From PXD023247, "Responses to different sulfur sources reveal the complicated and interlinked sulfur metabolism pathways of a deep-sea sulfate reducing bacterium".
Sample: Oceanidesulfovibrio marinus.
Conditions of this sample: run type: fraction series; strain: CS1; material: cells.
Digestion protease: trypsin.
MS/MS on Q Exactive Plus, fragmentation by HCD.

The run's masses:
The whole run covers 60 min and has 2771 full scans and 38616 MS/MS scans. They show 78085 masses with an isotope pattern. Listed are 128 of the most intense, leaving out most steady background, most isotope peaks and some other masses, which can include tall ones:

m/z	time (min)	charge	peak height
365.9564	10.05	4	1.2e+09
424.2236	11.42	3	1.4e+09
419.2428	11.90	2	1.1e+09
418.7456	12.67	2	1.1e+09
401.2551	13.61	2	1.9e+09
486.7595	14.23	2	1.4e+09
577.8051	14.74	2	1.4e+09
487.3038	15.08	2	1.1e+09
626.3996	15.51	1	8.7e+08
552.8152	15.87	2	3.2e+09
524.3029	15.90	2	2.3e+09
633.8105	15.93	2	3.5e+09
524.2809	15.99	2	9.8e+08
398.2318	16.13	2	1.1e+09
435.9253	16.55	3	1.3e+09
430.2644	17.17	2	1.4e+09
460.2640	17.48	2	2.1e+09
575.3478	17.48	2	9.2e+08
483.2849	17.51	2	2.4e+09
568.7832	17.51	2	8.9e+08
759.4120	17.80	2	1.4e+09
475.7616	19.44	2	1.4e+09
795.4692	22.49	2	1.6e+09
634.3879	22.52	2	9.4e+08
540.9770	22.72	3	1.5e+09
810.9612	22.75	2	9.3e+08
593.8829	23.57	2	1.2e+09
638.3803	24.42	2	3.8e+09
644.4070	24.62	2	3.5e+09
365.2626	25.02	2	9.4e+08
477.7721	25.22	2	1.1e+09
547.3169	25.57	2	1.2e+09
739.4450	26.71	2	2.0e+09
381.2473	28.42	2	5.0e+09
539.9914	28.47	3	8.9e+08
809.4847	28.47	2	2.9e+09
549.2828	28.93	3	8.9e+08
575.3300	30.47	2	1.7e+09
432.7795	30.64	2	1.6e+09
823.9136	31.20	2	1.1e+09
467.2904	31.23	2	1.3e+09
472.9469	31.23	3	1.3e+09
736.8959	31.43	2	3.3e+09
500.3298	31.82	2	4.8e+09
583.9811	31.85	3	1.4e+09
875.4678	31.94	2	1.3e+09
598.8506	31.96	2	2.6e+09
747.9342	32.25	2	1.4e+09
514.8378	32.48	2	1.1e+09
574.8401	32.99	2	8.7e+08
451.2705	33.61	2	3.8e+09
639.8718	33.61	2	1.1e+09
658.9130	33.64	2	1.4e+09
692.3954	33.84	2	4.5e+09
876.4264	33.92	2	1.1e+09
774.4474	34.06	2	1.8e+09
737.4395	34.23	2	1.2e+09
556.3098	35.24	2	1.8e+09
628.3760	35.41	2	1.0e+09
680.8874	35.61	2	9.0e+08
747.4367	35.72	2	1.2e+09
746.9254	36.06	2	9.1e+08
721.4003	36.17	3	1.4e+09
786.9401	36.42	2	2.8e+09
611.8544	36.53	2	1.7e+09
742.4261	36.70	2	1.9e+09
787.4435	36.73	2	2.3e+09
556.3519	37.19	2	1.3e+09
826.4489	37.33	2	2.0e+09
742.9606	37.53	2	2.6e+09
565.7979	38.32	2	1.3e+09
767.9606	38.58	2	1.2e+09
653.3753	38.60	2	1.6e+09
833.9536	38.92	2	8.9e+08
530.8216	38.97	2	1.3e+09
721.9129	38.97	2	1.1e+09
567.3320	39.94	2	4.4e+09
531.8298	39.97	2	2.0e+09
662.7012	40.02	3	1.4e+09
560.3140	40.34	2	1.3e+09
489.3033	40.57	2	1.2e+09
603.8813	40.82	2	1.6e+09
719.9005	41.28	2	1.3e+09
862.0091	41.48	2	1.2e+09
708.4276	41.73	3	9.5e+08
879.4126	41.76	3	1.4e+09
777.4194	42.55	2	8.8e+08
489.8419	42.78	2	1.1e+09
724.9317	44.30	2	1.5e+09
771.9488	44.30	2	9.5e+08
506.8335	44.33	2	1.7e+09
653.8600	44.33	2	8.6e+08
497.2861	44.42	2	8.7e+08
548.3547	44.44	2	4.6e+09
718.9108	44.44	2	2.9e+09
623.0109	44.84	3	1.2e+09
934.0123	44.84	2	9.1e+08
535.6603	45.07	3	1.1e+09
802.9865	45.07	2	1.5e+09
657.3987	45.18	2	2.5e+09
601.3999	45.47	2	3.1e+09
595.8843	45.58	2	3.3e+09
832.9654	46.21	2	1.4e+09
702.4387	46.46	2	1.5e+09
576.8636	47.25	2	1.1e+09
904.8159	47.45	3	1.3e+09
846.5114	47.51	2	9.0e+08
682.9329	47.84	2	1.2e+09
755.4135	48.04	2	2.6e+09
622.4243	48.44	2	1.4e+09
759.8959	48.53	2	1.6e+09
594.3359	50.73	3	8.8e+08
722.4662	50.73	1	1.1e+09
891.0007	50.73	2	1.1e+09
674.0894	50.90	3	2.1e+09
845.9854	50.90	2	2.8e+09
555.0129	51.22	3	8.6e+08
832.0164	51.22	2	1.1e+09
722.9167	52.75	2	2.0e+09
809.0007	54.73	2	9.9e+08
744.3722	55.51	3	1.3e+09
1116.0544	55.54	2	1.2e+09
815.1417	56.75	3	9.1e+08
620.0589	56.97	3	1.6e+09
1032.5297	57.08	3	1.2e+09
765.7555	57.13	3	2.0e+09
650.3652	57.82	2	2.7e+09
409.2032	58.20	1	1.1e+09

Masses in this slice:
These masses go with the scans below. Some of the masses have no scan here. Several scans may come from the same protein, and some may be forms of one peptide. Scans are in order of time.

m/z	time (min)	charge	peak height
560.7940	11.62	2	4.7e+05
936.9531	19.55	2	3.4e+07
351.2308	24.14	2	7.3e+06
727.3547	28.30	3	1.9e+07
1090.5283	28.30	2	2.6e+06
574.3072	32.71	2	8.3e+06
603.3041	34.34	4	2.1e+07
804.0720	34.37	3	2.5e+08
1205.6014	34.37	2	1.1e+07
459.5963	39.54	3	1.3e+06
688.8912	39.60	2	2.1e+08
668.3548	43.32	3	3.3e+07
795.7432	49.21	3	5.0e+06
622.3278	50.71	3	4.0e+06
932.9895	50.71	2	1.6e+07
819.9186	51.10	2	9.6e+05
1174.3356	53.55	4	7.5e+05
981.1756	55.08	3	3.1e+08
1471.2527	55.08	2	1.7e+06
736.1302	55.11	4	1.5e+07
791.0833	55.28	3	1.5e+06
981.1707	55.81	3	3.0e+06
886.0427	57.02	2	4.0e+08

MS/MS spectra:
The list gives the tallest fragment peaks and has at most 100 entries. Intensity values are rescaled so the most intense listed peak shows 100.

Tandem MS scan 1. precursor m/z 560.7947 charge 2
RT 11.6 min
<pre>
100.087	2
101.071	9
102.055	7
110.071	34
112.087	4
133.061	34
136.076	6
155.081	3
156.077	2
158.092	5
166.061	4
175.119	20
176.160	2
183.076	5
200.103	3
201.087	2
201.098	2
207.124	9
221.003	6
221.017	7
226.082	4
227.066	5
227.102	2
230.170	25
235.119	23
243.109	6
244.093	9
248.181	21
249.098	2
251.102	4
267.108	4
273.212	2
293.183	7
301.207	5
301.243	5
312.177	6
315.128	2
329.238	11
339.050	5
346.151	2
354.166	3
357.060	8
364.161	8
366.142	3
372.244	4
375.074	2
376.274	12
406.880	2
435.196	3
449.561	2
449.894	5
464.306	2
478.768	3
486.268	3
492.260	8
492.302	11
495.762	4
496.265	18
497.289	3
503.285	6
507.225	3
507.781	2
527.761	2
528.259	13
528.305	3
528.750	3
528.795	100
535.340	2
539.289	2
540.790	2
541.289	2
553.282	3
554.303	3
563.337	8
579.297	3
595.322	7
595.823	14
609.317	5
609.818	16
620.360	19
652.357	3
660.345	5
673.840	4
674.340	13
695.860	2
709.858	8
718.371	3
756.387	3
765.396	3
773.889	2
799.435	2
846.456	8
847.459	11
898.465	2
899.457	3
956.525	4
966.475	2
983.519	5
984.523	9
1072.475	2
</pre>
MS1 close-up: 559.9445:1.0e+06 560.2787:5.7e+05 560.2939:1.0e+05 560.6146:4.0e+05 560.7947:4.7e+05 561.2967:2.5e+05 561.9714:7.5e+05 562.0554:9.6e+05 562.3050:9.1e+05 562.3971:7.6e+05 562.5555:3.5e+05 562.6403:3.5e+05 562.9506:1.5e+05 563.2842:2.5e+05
Peptide: (+229.16)-AAMPAQM(+15.99)R, highly likely
Assigned peaks: 528.795 is p-CH4SO^2 | 230.170 is intact tag | 175.119 is y1 | 101.071 is immonium Q | 503.285 is b3 | 301.207 is b1 | 158.092 is y1-NH3 | 372.244 is b2 | 112.087 is immonium R-NH3 | 554.303 is y5-CH4SO | 799.435 is b6 | 273.212 is a1

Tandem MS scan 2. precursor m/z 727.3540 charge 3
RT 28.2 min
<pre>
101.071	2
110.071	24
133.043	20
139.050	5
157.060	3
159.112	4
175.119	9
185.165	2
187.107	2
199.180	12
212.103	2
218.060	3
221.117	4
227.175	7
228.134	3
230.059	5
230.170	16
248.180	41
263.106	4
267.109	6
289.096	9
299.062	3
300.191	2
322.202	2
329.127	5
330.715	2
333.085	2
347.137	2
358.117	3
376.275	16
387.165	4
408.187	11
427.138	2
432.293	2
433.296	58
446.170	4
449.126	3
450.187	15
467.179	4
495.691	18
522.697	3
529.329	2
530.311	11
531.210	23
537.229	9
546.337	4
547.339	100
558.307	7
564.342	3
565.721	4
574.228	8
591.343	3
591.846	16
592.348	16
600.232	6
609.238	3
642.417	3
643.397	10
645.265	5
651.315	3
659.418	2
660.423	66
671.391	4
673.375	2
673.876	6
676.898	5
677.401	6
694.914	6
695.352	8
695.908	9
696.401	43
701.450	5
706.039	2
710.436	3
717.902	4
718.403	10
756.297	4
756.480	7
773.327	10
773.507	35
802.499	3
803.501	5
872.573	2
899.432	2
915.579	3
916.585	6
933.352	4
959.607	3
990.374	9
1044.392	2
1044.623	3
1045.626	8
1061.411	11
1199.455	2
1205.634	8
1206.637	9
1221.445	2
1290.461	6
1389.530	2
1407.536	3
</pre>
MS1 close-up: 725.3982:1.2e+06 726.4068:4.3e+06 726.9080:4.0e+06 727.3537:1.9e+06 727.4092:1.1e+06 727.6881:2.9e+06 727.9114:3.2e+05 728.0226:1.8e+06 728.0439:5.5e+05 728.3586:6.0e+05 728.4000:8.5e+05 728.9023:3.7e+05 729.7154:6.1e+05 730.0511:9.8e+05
Peptide: IGC(+57.02)DQAQC(+57.02)GAC(+57.02)SVIINGK(+229.16), almost certain
Assigned peaks: 547.339 is y3 | 660.423 is y4 | 433.296 is y2 | 773.507 is y5 | 133.043 is immonium C(cam) | 376.275 is y1 | 230.170 is intact tag | 199.180 is int II-CO | 1061.411 is b10 | 530.311 is y3-NH3 | 643.397 is y4-NH3 | 773.327 is b7 | 990.374 is b9 | 289.096 is int QC(+57.02) | 574.228 is b5 | 756.480 is y5-NH3 | 227.175 is int II | 1290.461 is b12-H2O | 645.265 is b6 | 329.127 is int C(+57.02)SV-H2O | 933.352 is b8 | 446.170 is b4 | 159.112 is int SV-CO | 756.297 is b7-NH3 | 218.060 is int GC(+57.02) | 228.134 is int IN | 1407.536 is b13 | 449.126 is int C(+57.02)GAC(+57.02) | 959.607 is y7 | 642.417 is y4-H2O | 529.329 is y3-H2O | 322.202 is y4-NH3^2 | 187.107 is int SV | 1389.530 is b13-H2O | 347.137 is int C(+57.02)SV | 1221.445 is b11 | 333.085 is int GC(+57.02)D | 872.573 is y6 | 330.715 is y4^2 | 101.071 is immonium Q | 300.191 is int SVI | 1044.392 is b10-NH3

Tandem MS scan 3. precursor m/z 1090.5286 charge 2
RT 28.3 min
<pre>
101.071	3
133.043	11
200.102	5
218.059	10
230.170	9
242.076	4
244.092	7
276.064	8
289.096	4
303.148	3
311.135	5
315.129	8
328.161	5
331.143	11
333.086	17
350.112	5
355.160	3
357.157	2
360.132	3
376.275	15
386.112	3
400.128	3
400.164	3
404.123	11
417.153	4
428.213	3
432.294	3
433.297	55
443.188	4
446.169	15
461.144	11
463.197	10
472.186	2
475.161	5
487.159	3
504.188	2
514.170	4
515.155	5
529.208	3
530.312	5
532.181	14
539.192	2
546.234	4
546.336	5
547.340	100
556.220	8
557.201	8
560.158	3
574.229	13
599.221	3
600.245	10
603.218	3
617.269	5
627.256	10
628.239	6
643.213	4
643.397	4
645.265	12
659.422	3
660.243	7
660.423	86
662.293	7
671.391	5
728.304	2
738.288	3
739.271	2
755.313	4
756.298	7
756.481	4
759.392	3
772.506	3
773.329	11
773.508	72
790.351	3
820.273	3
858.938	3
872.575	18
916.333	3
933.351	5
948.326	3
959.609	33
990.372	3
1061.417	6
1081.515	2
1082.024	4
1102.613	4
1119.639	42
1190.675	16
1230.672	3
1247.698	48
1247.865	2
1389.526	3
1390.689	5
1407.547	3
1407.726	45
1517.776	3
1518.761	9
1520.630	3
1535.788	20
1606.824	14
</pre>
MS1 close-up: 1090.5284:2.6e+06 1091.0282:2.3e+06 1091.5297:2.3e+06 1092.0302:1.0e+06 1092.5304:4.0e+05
The same neutral mass as scan 2, at another charge and at about the same time. Recurring here: scan 2's b13, y1, y2, y3, y4, y5, y6 and y7.
Peptide: IGC(+57.02)DQAQC(+57.02)GAC(+57.02)SVIINGK(+229.16), almost certain
Assigned peaks: 547.340 is y3 | 660.423 is y4 | 773.508 is y5 | 433.297 is y2 | 1247.698 is y10 | 1407.726 is y11 | 1119.639 is y8 | 959.609 is y7 | 1535.788 is y12 | 872.575 is y6 | 333.086 is int GC(+57.02)D | 1190.675 is y9 | 376.275 is y1 | 446.169 is b4 | 1606.824 is y13 | 574.229 is b5 | 645.265 is b6 | 773.329 is b7 | 461.144 is int GC(+57.02)DQ | 331.143 is b3 | 404.123 is int C(+57.02)DQ | 133.043 is immonium C(cam) | 627.256 is b6-H2O | 218.059 is int GC(+57.02) | 230.170 is intact tag | 1518.761 is y12-NH3 | 276.064 is int C(+57.02)D | 315.129 is int DQA | 557.201 is b5-NH3 | 556.220 is b5-H2O | 244.092 is int DQ | 756.298 is b7-NH3 | 628.239 is b6-NH3 | 1061.417 is b10 | 530.312 is y3-NH3 | 200.102 is int QA | 933.351 is b8 | 1390.689 is y11-NH3 | 617.269 is a6 | 328.161 is int QAQ | 475.161 is int C(+57.02)DQA | 417.153 is int AQC(+57.02)G | 755.313 is b7-H2O | 443.188 is int DQAQ | 289.096 is int QC(+57.02) | 546.234 is a5 | 1082.024 is p-H2O^2 M+1 | 756.481 is y5-NH3 | 643.397 is y4-NH3 | 1102.613 is y8-NH3 | 1389.526 is b13-H2O | 1230.672 is y10-NH3 | 1407.547 is b13 | 858.938 is y14-H2O^2 | 303.148 is a3 | 360.132 is int AQC(+57.02) | 916.333 is b8-NH3 | 759.392 is y12-H2O^2 | 101.071 is immonium Q | 1517.776 is y12-H2O | 990.372 is b9 | 1520.630 is b14 | 1081.515 is p-H2O^2

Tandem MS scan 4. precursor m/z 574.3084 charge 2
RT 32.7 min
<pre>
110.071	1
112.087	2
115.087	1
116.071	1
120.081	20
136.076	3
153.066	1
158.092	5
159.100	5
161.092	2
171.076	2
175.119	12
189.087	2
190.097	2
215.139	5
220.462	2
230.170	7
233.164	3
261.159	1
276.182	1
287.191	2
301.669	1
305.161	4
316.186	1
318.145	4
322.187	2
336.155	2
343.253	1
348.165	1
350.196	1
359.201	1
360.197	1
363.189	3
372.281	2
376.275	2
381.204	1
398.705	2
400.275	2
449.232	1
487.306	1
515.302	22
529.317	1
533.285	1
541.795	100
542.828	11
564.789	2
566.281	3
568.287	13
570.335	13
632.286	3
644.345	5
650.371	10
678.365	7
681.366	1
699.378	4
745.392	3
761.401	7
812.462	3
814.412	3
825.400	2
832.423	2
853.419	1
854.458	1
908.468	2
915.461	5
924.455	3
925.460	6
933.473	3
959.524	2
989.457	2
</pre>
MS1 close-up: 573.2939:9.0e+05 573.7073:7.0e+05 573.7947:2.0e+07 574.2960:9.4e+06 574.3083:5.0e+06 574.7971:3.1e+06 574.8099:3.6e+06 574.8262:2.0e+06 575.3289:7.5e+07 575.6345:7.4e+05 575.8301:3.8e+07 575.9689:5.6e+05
Peptide: TSFLEPLANR, almost certain
Assigned peaks: 120.081 is immonium F | 570.335 is y5 | 175.119 is y1 | 158.092 is y1-NH3 | 318.145 is b3-H2O | 699.378 is y6 | 812.462 is y7 | 161.092 is a2 | 189.087 is b2 | 336.155 is b3 | 171.076 is b2-H2O | 959.524 is y8 | 112.087 is immonium R-NH3 | 360.197 is y3 | 350.196 is y6^2 | 681.366 is y6-H2O

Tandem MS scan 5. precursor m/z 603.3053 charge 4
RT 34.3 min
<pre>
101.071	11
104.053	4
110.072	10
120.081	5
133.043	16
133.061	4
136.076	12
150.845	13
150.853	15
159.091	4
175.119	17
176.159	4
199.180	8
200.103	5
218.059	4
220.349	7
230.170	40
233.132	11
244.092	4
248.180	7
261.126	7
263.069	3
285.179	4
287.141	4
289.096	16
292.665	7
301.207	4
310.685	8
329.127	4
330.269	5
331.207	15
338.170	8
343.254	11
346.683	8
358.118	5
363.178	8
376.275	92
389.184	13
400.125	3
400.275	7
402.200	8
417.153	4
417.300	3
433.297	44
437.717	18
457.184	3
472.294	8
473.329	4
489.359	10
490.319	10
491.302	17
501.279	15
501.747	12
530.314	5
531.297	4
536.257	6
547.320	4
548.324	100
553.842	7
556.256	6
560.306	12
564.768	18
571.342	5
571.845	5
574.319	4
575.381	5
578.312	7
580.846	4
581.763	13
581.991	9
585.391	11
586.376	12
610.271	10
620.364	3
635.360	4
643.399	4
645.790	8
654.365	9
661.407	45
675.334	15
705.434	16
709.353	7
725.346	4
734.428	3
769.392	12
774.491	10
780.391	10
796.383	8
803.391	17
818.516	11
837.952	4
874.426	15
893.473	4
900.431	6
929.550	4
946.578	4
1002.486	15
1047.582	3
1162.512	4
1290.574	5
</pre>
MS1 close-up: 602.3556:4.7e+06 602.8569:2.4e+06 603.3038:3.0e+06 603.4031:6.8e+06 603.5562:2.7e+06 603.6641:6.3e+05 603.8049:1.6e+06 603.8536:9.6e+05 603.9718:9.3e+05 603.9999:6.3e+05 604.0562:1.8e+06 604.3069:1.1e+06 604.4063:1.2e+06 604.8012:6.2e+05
Peptide: (+229.16)-IGC(+57.02)DQAQC(+57.02)GAC(+57.02)SVIIN(+0.98)GK(+229.16), almost certain
Assigned peaks: 548.324 is y3 | 376.275 is y1 | 661.407 is y4 | 433.297 is y2 | 230.170 is intact tag | 803.391 is b5 | 133.043 is immonium C(cam) | 289.096 is int C(+57.02)GA | 1002.486 is b7 | 874.426 is b6 | 675.334 is b4 | 331.207 is y4^2 | 560.306 is b3 | 101.071 is immonium Q | 343.254 is b1 | 774.491 is y5 | 400.275 is b2 | 530.314 is y3-H2O | 1290.574 is b10 | 1162.512 is b8 | 531.297 is y3-NH3 | 643.399 is y4-H2O | 417.153 is int AQC(+57.02)G

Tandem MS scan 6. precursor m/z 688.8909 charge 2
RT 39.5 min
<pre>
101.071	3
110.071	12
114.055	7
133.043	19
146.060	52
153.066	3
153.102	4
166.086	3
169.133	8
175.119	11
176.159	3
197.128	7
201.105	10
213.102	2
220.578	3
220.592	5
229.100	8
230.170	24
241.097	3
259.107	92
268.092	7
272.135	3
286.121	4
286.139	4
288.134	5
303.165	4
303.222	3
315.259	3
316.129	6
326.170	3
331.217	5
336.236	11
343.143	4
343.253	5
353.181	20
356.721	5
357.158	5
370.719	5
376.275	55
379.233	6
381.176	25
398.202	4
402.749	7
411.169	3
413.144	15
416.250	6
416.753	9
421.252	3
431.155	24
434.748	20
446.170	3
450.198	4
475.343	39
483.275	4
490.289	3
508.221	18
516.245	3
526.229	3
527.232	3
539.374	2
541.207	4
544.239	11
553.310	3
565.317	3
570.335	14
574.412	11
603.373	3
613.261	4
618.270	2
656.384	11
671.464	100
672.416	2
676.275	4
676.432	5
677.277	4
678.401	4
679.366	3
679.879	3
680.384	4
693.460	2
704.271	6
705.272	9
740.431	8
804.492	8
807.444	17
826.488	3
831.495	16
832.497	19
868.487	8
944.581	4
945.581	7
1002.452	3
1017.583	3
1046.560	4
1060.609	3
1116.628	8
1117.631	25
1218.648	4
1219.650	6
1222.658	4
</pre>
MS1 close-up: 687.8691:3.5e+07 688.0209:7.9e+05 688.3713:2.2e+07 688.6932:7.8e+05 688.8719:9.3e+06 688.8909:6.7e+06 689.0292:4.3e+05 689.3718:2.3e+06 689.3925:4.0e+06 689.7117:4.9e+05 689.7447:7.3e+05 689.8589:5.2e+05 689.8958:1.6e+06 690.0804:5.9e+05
Relative to scan 4, this peptide measures about 229.16 Da heavier. The peaks in common include scan 4's y1 and y5. Moved by the same mass: scan 4's b3 to 565.317.
Peptide: (+229.16)-TSFLEPLANR, highly likely
Assigned peaks: 230.170 is intact tag | 807.444 is b5 | 570.335 is y5 | 175.119 is y1 | 331.217 is b1 | 680.384 is p-H2O^2 M+1 | 1046.560 is y9 | 678.401 is b4 | 679.879 is p-H2O^2 | 272.135 is y2-NH3 | 565.317 is b3 | 553.310 is y5-NH3 | 303.222 is a1 | 1017.583 is b7

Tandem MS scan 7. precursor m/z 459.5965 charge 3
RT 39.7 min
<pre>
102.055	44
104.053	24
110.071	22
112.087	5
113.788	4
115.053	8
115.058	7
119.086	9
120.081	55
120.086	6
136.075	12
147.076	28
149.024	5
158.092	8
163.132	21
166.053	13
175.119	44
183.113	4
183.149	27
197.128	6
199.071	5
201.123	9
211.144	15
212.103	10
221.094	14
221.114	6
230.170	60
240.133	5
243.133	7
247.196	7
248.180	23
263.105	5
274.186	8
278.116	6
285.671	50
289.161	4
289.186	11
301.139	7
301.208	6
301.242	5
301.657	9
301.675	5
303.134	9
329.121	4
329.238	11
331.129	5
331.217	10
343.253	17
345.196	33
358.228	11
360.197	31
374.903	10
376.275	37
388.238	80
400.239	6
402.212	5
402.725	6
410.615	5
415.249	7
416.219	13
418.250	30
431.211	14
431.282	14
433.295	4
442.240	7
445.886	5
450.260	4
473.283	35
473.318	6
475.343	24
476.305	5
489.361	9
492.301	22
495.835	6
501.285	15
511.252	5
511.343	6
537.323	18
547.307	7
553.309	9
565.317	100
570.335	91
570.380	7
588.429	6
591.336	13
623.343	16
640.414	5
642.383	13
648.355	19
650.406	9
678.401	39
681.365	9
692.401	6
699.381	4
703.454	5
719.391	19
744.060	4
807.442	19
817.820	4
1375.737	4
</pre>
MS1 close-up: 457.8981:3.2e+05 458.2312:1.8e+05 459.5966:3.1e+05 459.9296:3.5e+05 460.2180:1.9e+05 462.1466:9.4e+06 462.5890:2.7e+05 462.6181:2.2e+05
The same neutral mass as scan 6, at another charge and at about the same time. Shared peaks include that scan's b1, b3, b4, b5, y1 and y5.
Peptide: (+229.16)-TSFLEPLANR, almost certain
Assigned peaks: 565.317 is b3 | 570.335 is y5 | 230.170 is intact tag | 120.081 is immonium F | 285.671 is y5^2 | 175.119 is y1 | 102.055 is immonium E | 678.401 is b4 | 473.283 is y4 | 360.197 is y3 | 418.250 is b2 | 807.442 is b5 | 537.323 is a3 | 331.217 is b1 | 681.365 is y6-H2O | 650.406 is a4 | 553.309 is y5-NH3 | 158.092 is y1-NH3 | 547.307 is b3-H2O | 400.239 is b2-H2O | 112.087 is immonium R-NH3 | 699.381 is y6 | 289.161 is y2

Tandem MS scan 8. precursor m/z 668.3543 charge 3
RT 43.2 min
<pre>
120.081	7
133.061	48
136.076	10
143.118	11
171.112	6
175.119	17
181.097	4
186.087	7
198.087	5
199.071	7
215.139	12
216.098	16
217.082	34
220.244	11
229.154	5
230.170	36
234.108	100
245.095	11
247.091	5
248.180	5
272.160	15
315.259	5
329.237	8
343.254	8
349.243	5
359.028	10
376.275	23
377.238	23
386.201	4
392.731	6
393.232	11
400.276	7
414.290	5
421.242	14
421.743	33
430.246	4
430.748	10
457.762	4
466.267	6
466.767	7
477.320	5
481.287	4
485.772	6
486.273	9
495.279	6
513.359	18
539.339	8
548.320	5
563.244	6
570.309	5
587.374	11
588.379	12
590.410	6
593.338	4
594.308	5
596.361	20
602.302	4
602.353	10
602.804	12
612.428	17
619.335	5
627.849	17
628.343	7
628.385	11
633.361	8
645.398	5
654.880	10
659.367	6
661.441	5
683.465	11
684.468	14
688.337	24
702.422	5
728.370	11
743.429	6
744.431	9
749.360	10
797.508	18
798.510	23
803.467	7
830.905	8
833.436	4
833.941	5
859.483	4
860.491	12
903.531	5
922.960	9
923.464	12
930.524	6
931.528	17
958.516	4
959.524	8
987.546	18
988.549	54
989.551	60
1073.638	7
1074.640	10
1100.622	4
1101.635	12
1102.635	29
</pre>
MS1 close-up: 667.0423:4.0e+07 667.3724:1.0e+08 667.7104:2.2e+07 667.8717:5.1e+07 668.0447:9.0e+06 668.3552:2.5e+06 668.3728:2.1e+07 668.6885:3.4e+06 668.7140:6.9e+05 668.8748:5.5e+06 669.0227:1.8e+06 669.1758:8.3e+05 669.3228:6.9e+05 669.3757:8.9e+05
Peptide: (+229.16)-IAMASNPMGGTFGYK(+229.16), more likely than not
Assigned peaks: 230.170 is intact tag | 376.275 is y1 | 596.361 is y3 | 136.076 is immonium Y | 343.254 is b1 | 830.905 is y14^2 | 539.339 is y2 | 120.081 is immonium F | 743.429 is y4 | 315.259 is a1 | 414.290 is b2 | 958.516 is y7

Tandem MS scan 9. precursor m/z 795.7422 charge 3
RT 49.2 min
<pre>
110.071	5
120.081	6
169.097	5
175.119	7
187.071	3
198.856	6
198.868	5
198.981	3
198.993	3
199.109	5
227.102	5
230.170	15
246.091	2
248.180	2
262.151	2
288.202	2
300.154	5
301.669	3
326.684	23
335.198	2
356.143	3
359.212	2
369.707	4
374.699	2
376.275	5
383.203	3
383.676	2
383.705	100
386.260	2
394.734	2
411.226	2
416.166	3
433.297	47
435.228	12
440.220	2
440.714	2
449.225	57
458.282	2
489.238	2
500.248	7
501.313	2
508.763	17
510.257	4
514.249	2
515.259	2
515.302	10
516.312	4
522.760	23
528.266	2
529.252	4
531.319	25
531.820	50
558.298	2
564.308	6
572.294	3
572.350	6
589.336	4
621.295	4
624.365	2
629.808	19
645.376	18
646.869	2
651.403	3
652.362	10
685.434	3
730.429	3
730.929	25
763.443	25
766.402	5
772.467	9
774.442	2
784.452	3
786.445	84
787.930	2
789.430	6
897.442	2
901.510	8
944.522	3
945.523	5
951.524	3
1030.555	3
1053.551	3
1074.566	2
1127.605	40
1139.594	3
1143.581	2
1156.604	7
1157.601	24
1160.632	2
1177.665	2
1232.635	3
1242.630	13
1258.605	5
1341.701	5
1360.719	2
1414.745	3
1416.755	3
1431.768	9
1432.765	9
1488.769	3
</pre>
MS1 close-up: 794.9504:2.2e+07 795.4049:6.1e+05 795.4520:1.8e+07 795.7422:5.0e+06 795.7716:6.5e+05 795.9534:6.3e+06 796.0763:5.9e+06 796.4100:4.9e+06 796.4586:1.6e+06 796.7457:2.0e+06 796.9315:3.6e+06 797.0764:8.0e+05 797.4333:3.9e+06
Peptide: (+229.16)-GVEHNMFVDPEESLANVLR, almost certain
Assigned peaks: 383.705 is b5^2 | 449.225 is b6^2 | 1127.605 is y10 | 326.684 is b4^2 | 522.760 is b7^2 | 629.808 is b9^2 | 230.170 is intact tag | 1242.630 is y11 | 515.302 is b3 | 652.362 is b4 | 772.467 is y7 | 901.510 is y8 | 175.119 is y1 | 564.308 is y10^2 | 572.350 is y5 | 120.081 is immonium F | 199.109 is int PE-CO | 1341.701 is y12 | 227.102 is int PE | 110.071 is immonium H | 766.402 is b5 | 1258.605 is b9 | 621.295 is b9-NH3^2 | 1030.555 is y9 | 356.143 is int PEE | 572.294 is b8^2 | 685.434 is y6 | 1488.769 is y13 | 514.249 is b7-NH3^2 | 246.091 is int NM | 501.313 is y4 | 1143.581 is b8 | 288.202 is y2 | 624.365 is a4 | 440.714 is b6-NH3^2 | 386.260 is b2 | 374.699 is b5-H2O^2 | 440.220 is b6-H2O^2 | 897.442 is b6

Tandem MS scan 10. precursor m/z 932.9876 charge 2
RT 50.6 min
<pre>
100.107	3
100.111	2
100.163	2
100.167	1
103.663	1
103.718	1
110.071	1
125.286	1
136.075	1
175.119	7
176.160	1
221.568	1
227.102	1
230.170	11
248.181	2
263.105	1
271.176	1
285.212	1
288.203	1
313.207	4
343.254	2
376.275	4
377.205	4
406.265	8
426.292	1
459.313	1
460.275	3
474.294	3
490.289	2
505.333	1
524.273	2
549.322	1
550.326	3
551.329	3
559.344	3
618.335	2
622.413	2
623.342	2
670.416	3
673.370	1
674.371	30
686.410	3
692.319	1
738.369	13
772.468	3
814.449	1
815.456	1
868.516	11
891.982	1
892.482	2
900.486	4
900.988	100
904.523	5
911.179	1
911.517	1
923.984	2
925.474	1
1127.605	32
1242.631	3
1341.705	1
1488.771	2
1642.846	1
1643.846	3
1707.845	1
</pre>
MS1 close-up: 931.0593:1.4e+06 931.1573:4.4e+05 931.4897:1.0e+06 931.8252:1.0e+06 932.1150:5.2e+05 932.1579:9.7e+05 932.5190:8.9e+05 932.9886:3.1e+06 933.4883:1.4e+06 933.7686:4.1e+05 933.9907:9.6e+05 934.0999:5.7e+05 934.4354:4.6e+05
Compared with scan 9, the neutral mass is about 520.24 Da lighter. Shared peaks include scan 9's y1, y2, y7, y10, y11, y12 and y13. Shifted by that mass: that scan's b6 to 377.205 (b1 here), b8 to 623.342 (b3 here), b9 to 738.369 (b4 here).
Peptide: (+229.16)-M(+15.99)FVDPEESLANVLR, almost certain
Assigned peaks: 900.988 is p-CH4SO^2 | 1127.605 is y10 | 674.371 is b4-CH4SO | 738.369 is b4 | 230.170 is intact tag | 175.119 is y1 | 377.205 is b1 | 559.344 is b3-CH4SO | 1242.631 is y11 | 772.468 is y7 | 460.275 is b2-CH4SO | 524.273 is b2 | 1488.771 is y13 | 623.342 is b3 | 923.984 is p-H2O^2 | 1341.705 is y12 | 271.176 is y2-NH3 | 288.203 is y2

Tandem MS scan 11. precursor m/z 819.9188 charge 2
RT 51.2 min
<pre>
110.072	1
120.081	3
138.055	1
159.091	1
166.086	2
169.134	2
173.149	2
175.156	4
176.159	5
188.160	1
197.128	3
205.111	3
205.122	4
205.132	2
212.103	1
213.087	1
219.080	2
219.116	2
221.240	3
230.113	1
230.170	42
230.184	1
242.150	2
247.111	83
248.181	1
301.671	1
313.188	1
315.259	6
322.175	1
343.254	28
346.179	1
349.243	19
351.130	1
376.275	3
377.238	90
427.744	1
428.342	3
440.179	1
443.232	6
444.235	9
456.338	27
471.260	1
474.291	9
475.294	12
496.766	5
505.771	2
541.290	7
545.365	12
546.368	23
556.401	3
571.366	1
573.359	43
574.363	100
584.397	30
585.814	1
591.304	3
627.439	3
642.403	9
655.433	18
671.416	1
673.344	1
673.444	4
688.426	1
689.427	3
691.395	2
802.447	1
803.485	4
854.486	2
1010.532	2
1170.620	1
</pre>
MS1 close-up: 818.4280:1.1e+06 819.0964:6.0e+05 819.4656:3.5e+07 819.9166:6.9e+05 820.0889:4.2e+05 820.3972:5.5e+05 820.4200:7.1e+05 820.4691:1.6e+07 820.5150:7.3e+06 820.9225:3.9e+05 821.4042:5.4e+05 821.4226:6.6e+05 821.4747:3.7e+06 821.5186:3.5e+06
Peptide: (+229.16)-LDLAPDSSAAM(+15.99)VGF, more likely than not
Assigned peaks: 230.170 is intact tag | 343.254 is b1 | 642.403 is b4 | 315.259 is a1 | 120.081 is immonium F | 854.486 is b6 | 166.086 is y1 | 1010.532 is b8-H2O | 571.366 is b3 | 1170.620 is b10 | 322.175 is y3

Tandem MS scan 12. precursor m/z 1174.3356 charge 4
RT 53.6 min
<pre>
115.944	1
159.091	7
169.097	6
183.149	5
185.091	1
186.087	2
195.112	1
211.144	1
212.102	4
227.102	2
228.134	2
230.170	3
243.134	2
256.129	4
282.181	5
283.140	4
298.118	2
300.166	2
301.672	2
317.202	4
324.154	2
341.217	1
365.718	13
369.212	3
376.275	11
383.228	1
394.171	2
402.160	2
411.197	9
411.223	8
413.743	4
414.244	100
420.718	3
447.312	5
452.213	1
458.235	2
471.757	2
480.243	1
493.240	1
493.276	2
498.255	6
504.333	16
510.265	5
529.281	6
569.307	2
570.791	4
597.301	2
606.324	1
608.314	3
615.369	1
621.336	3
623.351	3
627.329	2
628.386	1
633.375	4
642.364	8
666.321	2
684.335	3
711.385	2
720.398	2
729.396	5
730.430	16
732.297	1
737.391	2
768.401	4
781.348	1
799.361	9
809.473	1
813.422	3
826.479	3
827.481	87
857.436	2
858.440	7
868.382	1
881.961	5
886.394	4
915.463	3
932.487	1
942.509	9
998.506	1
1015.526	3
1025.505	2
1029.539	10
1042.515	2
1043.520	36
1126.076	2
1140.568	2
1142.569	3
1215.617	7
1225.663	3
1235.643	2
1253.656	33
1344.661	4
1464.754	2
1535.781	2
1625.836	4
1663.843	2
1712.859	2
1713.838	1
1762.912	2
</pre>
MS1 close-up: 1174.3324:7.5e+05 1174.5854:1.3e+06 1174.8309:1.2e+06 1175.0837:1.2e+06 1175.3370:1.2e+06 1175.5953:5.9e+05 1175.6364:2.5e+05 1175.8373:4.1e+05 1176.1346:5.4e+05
Peptide: (+229.16)-SPDISEGQPLPNAQVLNNFGC(+57.02)TGENISPALEWSDPPEGAK(+229.16), almost certain
Assigned peaks: 414.244 is y6^2 | 827.481 is y6 | 1043.520 is b8 | 1253.656 is b10 | 730.430 is y5 | 504.333 is y3 | 365.718 is y5^2 | 376.275 is y1 | 1029.539 is y8 | 942.509 is y7 | 411.197 is int PNAQ | 411.223 is int PALE | 642.364 is b4 | 1215.617 is y9 | 858.440 is b6 | 159.091 is immonium W | 169.097 is int PA | 529.281 is b3 | 510.265 is int PNAQV | 183.149 is int PL-CO | 282.181 is int PAL | 729.396 is b5 | 447.312 is y2 | 256.129 is int SPA | 317.202 is b1 | 212.102 is int PN | 633.375 is y4 | 283.140 is int GQP | 1344.661 is y10 | 1625.836 is y13 | 915.463 is b7 | 813.422 is y13^2 | 230.170 is intact tag | 684.335 is int PALEWS | 1225.663 is a10 | 1015.526 is a8 | 621.336 is int PLPNAQ | 623.351 is int PNAQVL | 608.314 is y9^2 | 369.212 is int ISPA | 471.757 is y7^2 | 597.301 is int PALEW | 227.102 is int PE | 1663.843 is b14 | 228.134 is int QV | 1025.505 is b8-H2O | 1140.568 is b9 | 1535.781 is b13 | 1464.754 is b12 | 1712.859 is y14 | 711.385 is b5-H2O | 493.276 is int PLPNA | 186.087 is int GQ | 243.134 is int LE | 1762.912 is b15 | 324.154 is int PPE | 402.160 is int SEGQ | 1235.643 is b10-H2O | 615.369 is y4-H2O | 341.217 is int QVL | 185.091 is int SP | 195.112 is int PP | 452.213 is int PPEGA | 211.144 is int PL | 809.473 is y6-H2O

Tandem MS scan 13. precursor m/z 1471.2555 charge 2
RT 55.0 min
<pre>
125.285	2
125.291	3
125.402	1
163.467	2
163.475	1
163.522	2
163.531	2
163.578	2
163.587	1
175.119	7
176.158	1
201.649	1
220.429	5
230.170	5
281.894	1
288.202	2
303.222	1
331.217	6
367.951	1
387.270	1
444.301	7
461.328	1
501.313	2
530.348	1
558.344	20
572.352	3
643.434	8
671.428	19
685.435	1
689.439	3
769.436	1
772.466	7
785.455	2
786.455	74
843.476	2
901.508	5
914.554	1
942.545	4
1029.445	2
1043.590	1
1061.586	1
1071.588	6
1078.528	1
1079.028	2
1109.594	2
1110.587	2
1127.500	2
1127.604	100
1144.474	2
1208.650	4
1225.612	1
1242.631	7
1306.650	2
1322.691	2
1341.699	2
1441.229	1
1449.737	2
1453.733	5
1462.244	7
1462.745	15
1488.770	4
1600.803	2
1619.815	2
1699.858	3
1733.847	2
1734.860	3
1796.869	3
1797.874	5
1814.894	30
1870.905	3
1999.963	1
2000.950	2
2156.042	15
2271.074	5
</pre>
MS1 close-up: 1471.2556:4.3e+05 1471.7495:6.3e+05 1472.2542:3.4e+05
Relative to scan 9, the neutral mass is about 556.29 Da heavier. Shared peaks include that scan's y5, y6, y7, y8, y10, y11, y12 and y13. Moved by the same mass: that scan's b2 to 942.545 (b7 here), b3 to 1071.588 (b8 here), b4 to 1208.650 (b9 here), b5 to 1322.691 (b10 here), b6 to 1453.733 (b11 here).
Peptide: (+229.16)-TLNIN(+0.98)GVEHNMFVDPEESLANVLR, almost certain
Assigned peaks: 1127.604 is y10 | 786.455 is b5 | 1814.894 is b14 | 558.344 is b3 | 671.428 is b4 | 2156.042 is y19 | 1462.745 is p-NH3^2 | 643.434 is a4 | 175.119 is y1 | 1462.244 is p-H2O^2 | 444.301 is b2 | 772.466 is y7 | 1242.631 is y11 | 1071.588 is b8 | 331.217 is b1 | 1453.733 is b11 | 1797.874 is b14-NH3 | 230.170 is intact tag | 2271.074 is y20 | 901.508 is y8 | 1208.650 is b9 | 942.545 is b7 | 1488.770 is y13 | 1870.905 is y16 | 1699.858 is b13 | 572.352 is y5 | 1734.860 is y15 M+1 | 1796.869 is b14-H2O | 1110.587 is y10-NH3 | 501.313 is y4 | 288.202 is y2 | 1322.691 is b10 | 843.476 is b6 | 1619.815 is y14 | 1733.847 is y15 | 1079.028 is y19^2 M+1 | 1600.803 is b12 | 1341.699 is y12 | 2000.950 is y17 M+1 | 1109.594 is y10-H2O | 914.554 is a7 | 303.222 is a1 | 387.270 is y3 | 685.435 is y6 | 1999.963 is y17 | 1043.590 is a8 | 530.348 is a3 | 1225.612 is y11-NH3 | 1078.528 is y19^2 | 769.436 is b5-NH3

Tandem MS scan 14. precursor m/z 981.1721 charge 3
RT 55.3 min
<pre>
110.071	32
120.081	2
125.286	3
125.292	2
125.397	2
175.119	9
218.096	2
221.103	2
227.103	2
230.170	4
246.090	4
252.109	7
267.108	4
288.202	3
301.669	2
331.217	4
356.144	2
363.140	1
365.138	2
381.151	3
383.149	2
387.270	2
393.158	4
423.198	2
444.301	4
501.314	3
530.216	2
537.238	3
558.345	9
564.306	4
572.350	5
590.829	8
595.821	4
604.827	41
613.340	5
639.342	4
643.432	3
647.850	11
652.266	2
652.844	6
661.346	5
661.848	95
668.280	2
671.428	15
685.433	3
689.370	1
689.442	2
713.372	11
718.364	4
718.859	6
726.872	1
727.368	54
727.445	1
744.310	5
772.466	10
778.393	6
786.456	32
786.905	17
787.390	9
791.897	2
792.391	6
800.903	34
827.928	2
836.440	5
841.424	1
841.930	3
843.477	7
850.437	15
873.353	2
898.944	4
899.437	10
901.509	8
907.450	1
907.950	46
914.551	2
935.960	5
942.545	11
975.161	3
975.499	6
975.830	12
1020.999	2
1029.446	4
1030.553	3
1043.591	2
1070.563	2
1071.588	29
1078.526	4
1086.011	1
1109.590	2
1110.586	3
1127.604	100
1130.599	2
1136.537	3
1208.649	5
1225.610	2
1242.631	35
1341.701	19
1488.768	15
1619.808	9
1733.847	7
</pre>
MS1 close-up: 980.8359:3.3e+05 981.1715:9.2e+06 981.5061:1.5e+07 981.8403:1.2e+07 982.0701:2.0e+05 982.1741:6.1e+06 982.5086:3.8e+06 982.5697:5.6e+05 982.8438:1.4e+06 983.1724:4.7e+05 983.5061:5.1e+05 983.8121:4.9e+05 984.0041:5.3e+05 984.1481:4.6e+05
Same neutral mass as scan 13, at another charge and at about the same time. Recurring here: that scan's y8, y10, y11, y12, y13, y14, y15 and y19^2.
Peptide: (+229.16)-TLNIN(+0.98)GVEHNMFVDPEESLANVLR, almost certain
Assigned peaks: 1127.604 is y10 | 661.848 is b10^2 | 727.368 is b11^2 | 907.950 is b14^2 | 604.827 is b9^2 | 1242.631 is y11 | 800.903 is b12^2 | 786.456 is b5 | 110.071 is immonium H | 1071.588 is b8 | 1341.701 is y12 | 850.437 is b13^2 | 1488.768 is y13 | 671.428 is b4 | 975.830 is p-NH3^3 M+1 | 942.545 is b7 | 899.437 is b14-NH3^2 | 772.466 is y7 | 175.119 is y1 | 558.345 is b3 | 1619.808 is y14 | 901.509 is y8 | 843.477 is b6 | 252.109 is int HN | 1733.847 is y15 | 792.391 is b12-NH3^2 | 652.844 is b10-H2O^2 | 718.859 is b11-NH3^2 | 975.499 is p-NH3^3 | 572.350 is y5 | 1208.649 is b9 | 935.960 is y16^2 | 718.364 is b11-H2O^2 | 595.821 is b9-H2O^2 | 444.301 is b2 | 898.944 is b14-H2O^2 | 331.217 is b1 | 393.158 is int NMF | 267.108 is int EH | 1078.526 is y19^2 | 230.170 is intact tag | 564.306 is y10^2 | 246.090 is int NM | 501.314 is y4 | 841.930 is b13-NH3^2 | 288.202 is y2 | 381.151 is int EHN | 1030.553 is y9 | 643.432 is a4 | 685.433 is y6 | 1110.586 is y10-NH3 | 975.161 is p-H2O^3 | 1225.610 is y11-NH3 | 1043.591 is a8 | 791.897 is b12-H2O^2 | 914.551 is a7 | 1109.590 is y10-H2O | 120.081 is immonium F | 356.144 is int PEE | 227.103 is int PE | 387.270 is y3 | 383.149 is int HNM | 530.216 is int HNMF | 1020.999 is b16^2 | 423.198 is int GVEH | 218.096 is int NM-CO | 363.140 is int EHN-H2O | 841.424 is b13-H2O^2

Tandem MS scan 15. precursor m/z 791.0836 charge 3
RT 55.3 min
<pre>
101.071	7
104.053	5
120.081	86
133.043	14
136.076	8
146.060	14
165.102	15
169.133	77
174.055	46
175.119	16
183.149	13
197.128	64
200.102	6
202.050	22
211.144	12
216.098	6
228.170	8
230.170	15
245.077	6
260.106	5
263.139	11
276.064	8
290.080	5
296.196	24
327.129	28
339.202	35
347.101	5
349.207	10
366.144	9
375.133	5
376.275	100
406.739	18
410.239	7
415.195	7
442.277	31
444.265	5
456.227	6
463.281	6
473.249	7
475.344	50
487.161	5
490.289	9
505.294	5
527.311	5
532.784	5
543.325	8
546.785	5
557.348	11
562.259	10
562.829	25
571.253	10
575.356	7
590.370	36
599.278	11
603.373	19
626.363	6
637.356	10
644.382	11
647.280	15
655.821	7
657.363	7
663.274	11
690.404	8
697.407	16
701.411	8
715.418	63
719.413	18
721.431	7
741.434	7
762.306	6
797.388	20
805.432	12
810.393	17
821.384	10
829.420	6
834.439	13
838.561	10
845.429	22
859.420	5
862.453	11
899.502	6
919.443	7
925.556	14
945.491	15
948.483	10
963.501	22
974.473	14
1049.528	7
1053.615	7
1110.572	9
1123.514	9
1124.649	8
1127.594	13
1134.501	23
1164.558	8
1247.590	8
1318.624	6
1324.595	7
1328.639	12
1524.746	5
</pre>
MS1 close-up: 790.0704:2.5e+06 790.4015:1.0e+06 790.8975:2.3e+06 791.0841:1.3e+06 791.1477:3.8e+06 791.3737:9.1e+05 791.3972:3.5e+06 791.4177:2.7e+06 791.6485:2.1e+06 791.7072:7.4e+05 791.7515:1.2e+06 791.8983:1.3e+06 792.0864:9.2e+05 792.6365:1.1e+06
Peptide: (+229.16)-DVLSAPLQALC(+57.02)EGMNTPGLR, almost certain
Assigned peaks: 715.418 is b5 | 442.277 is y4 | 1134.501 is y10 | 845.429 is y8 | 697.407 is b5-H2O | 175.119 is y1 | 230.170 is intact tag | 925.556 is b7 | 974.473 is y9 | 133.043 is immonium C(cam) | 557.348 is b3 | 644.382 is b4 | 1247.590 is y11 | 543.325 is y5 | 1124.649 is b9 | 657.363 is y6 | 101.071 is immonium Q | 1053.615 is b8 | 1318.624 is y12 | 104.053 is immonium M | 444.265 is b2

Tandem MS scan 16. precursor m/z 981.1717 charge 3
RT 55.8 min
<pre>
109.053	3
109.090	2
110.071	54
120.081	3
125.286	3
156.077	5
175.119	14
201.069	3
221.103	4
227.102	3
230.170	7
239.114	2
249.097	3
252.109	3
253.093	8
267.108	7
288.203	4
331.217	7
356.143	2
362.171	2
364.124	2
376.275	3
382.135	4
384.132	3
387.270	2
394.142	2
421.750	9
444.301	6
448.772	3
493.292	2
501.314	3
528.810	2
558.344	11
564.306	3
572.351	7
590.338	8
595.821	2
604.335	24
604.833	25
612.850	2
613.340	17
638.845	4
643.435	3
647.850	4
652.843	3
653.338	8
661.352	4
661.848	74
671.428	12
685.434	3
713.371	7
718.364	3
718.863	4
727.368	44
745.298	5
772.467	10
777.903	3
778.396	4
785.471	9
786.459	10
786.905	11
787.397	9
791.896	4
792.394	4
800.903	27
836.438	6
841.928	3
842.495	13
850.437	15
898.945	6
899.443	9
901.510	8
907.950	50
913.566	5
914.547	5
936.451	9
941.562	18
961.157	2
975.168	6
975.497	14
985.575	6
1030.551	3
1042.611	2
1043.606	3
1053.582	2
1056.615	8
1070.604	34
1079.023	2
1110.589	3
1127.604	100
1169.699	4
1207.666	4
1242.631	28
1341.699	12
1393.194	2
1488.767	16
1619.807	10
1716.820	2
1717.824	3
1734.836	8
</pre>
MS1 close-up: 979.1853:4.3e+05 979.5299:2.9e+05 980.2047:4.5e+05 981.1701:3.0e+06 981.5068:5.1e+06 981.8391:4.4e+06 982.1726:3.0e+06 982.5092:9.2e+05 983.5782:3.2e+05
The same precursor as scan 14. A modification may sit on another residue here, which would move the fragments between the two sites. The peaks in common include scan 14's y8, y9, y10, y10^2, y11, y12, y13 and y14.
Peptide: (+229.16)-TLNINGVEHN(+0.98)MFVDPEESLANVLR, almost certain
Assigned peaks: 1127.604 is y10 | 661.848 is b10^2 | 110.071 is immonium H | 907.950 is b14^2 | 727.368 is b11^2 | 1070.604 is b8 | 1242.631 is y11 | 800.903 is b12^2 | 604.833 is b9^2 M+1 | 604.335 is b9^2 | 941.562 is b7 | 1488.767 is y13 | 850.437 is b13^2 | 975.497 is p-NH3^3 | 175.119 is y1 | 842.495 is b6 | 1341.699 is y12 | 671.428 is b4 | 558.344 is b3 | 1619.807 is y14 | 772.467 is y7 | 899.443 is b14-NH3^2 | 936.451 is y16^2 | 785.471 is b5 | 1734.836 is y15 | 253.093 is int HN(+0.98) | 901.510 is y8 | 653.338 is b10-NH3^2 | 230.170 is intact tag | 267.108 is int EH | 572.351 is y5 | 331.217 is b1 | 444.301 is b2 | 898.945 is b14-H2O^2 | 975.168 is p-H2O^3 | 913.566 is a7 | 792.394 is b12-NH3^2 | 1207.666 is b9 | 382.135 is int EHN(+0.98) | 288.203 is y2 | 718.863 is b11-H2O^2 M+1 | 791.896 is b12-H2O^2 | 384.132 is int HN(+0.98)M | 652.843 is b10-H2O^2 | 249.097 is int EH-H2O | 564.306 is y10^2 | 120.081 is immonium F | 685.434 is y6 | 643.435 is a4 | 227.102 is int PE | 1043.606 is a8 M+1 | 501.314 is y4 | 1030.551 is y9 | 841.928 is b13-NH3^2 | 718.364 is b11-H2O^2 | 1717.824 is y15-H2O M+1 | 595.821 is b9-NH3^2 | 1053.582 is b8-NH3 | 239.114 is int EH-CO | 364.124 is int EHN(+0.98)-H2O | 356.143 is int PEE | 362.171 is int FVD | 387.270 is y3 | 1716.820 is y15-H2O | 1079.023 is y19^2 | 394.142 is int N(+0.98)MF | 1042.611 is a8

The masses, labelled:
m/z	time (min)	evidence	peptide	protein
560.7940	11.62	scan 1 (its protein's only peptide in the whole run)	(+229.16)-AAMPAQM(+15.99)R	Iron-regulated protein (A0ABX6NEU6) (rests on one peptide)
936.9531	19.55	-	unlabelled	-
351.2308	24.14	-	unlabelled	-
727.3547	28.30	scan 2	IGC(+57.02)DQAQC(+57.02)GAC(+57.02)SVIINGK(+229.16)	2Fe-2S iron-sulfur cluster binding domain-containing protein (A0ABX6NH41)
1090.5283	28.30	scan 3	IGC(+57.02)DQAQC(+57.02)GAC(+57.02)SVIINGK(+229.16)	2Fe-2S iron-sulfur cluster binding domain-containing protein (A0ABX6NH41)
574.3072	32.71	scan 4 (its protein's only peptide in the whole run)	TSFLEPLANR	Uncharacterized protein (A0A6P1ZHI8) (rests on one peptide)
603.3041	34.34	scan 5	(+229.16)-IGC(+57.02)DQAQC(+57.02)GAC(+57.02)SVIIN(+0.98)GK(+229.16)	2Fe-2S iron-sulfur cluster binding domain-containing protein (A0ABX6NH41)
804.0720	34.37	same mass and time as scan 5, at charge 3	(+229.16)-IGC(+57.02)DQAQC(+57.02)GAC(+57.02)SVIIN(+0.98)GK(+229.16)	2Fe-2S iron-sulfur cluster binding domain-containing protein (A0ABX6NH41)
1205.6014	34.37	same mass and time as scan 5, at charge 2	(+229.16)-IGC(+57.02)DQAQC(+57.02)GAC(+57.02)SVIIN(+0.98)GK(+229.16)	2Fe-2S iron-sulfur cluster binding domain-containing protein (A0ABX6NH41)
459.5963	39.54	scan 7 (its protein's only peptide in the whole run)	(+229.16)-TSFLEPLANR	Uncharacterized protein (A0A6P1ZHI8) (rests on one peptide)
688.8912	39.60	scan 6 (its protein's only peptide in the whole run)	(+229.16)-TSFLEPLANR	Uncharacterized protein (A0A6P1ZHI8) (rests on one peptide)
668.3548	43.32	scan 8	(+229.16)-IAMASNPMGGTFGYK(+229.16) (uncertain)	a variant or close relative of 2Fe-2S iron-sulfur cluster binding domain-containing protein (A0ABX6NH41), if the peptide is right
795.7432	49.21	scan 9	(+229.16)-GVEHNMFVDPEESLANVLR	2Fe-2S iron-sulfur cluster binding domain-containing protein (A0ABX6NH41)
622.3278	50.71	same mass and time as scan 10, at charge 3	(+229.16)-M(+15.99)FVDPEESLANVLR	2Fe-2S iron-sulfur cluster binding domain-containing protein (A0ABX6NH41)
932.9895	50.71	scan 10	(+229.16)-M(+15.99)FVDPEESLANVLR	2Fe-2S iron-sulfur cluster binding domain-containing protein (A0ABX6NH41)
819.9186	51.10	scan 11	(+229.16)-LDLAPDSSAAM(+15.99)VGF (uncertain)	Kinase inhibitor (A0A6P1Z9Y5), if the peptide is right
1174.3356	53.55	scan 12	(+229.16)-SPDISEGQPLPNAQVLNNFGC(+57.02)TGENISPALEWSDPPEGAK(+229.16)	Kinase inhibitor (A0A6P1Z9Y5)
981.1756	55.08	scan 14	(+229.16)-TLNIN(+0.98)GVEHNMFVDPEESLANVLR	2Fe-2S iron-sulfur cluster binding domain-containing protein (A0ABX6NH41)
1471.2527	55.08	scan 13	(+229.16)-TLNIN(+0.98)GVEHNMFVDPEESLANVLR	2Fe-2S iron-sulfur cluster binding domain-containing protein (A0ABX6NH41)
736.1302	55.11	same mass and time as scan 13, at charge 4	(+229.16)-TLNIN(+0.98)GVEHNMFVDPEESLANVLR	2Fe-2S iron-sulfur cluster binding domain-containing protein (A0ABX6NH41)
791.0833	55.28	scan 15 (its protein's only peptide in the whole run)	(+229.16)-DVLSAPLQALC(+57.02)EGMNTPGLR	Phosphoenolpyruvate synthase (A0ABX6NJ43) (rests on one peptide)
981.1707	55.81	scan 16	(+229.16)-TLNINGVEHN(+0.98)MFVDPEESLANVLR	2Fe-2S iron-sulfur cluster binding domain-containing protein (A0ABX6NH41)
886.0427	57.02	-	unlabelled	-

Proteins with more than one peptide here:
- Scans 2, 3, 5, 9, 10, 13, 14 and 16: 4 peptides of 2Fe-2S iron-sulfur cluster binding domain-containing protein (E8L03_11880, A0ABX6NH41). These scans cover residues 5-28 and 38-55 of its 907 residues. Scan 8 may belong here too.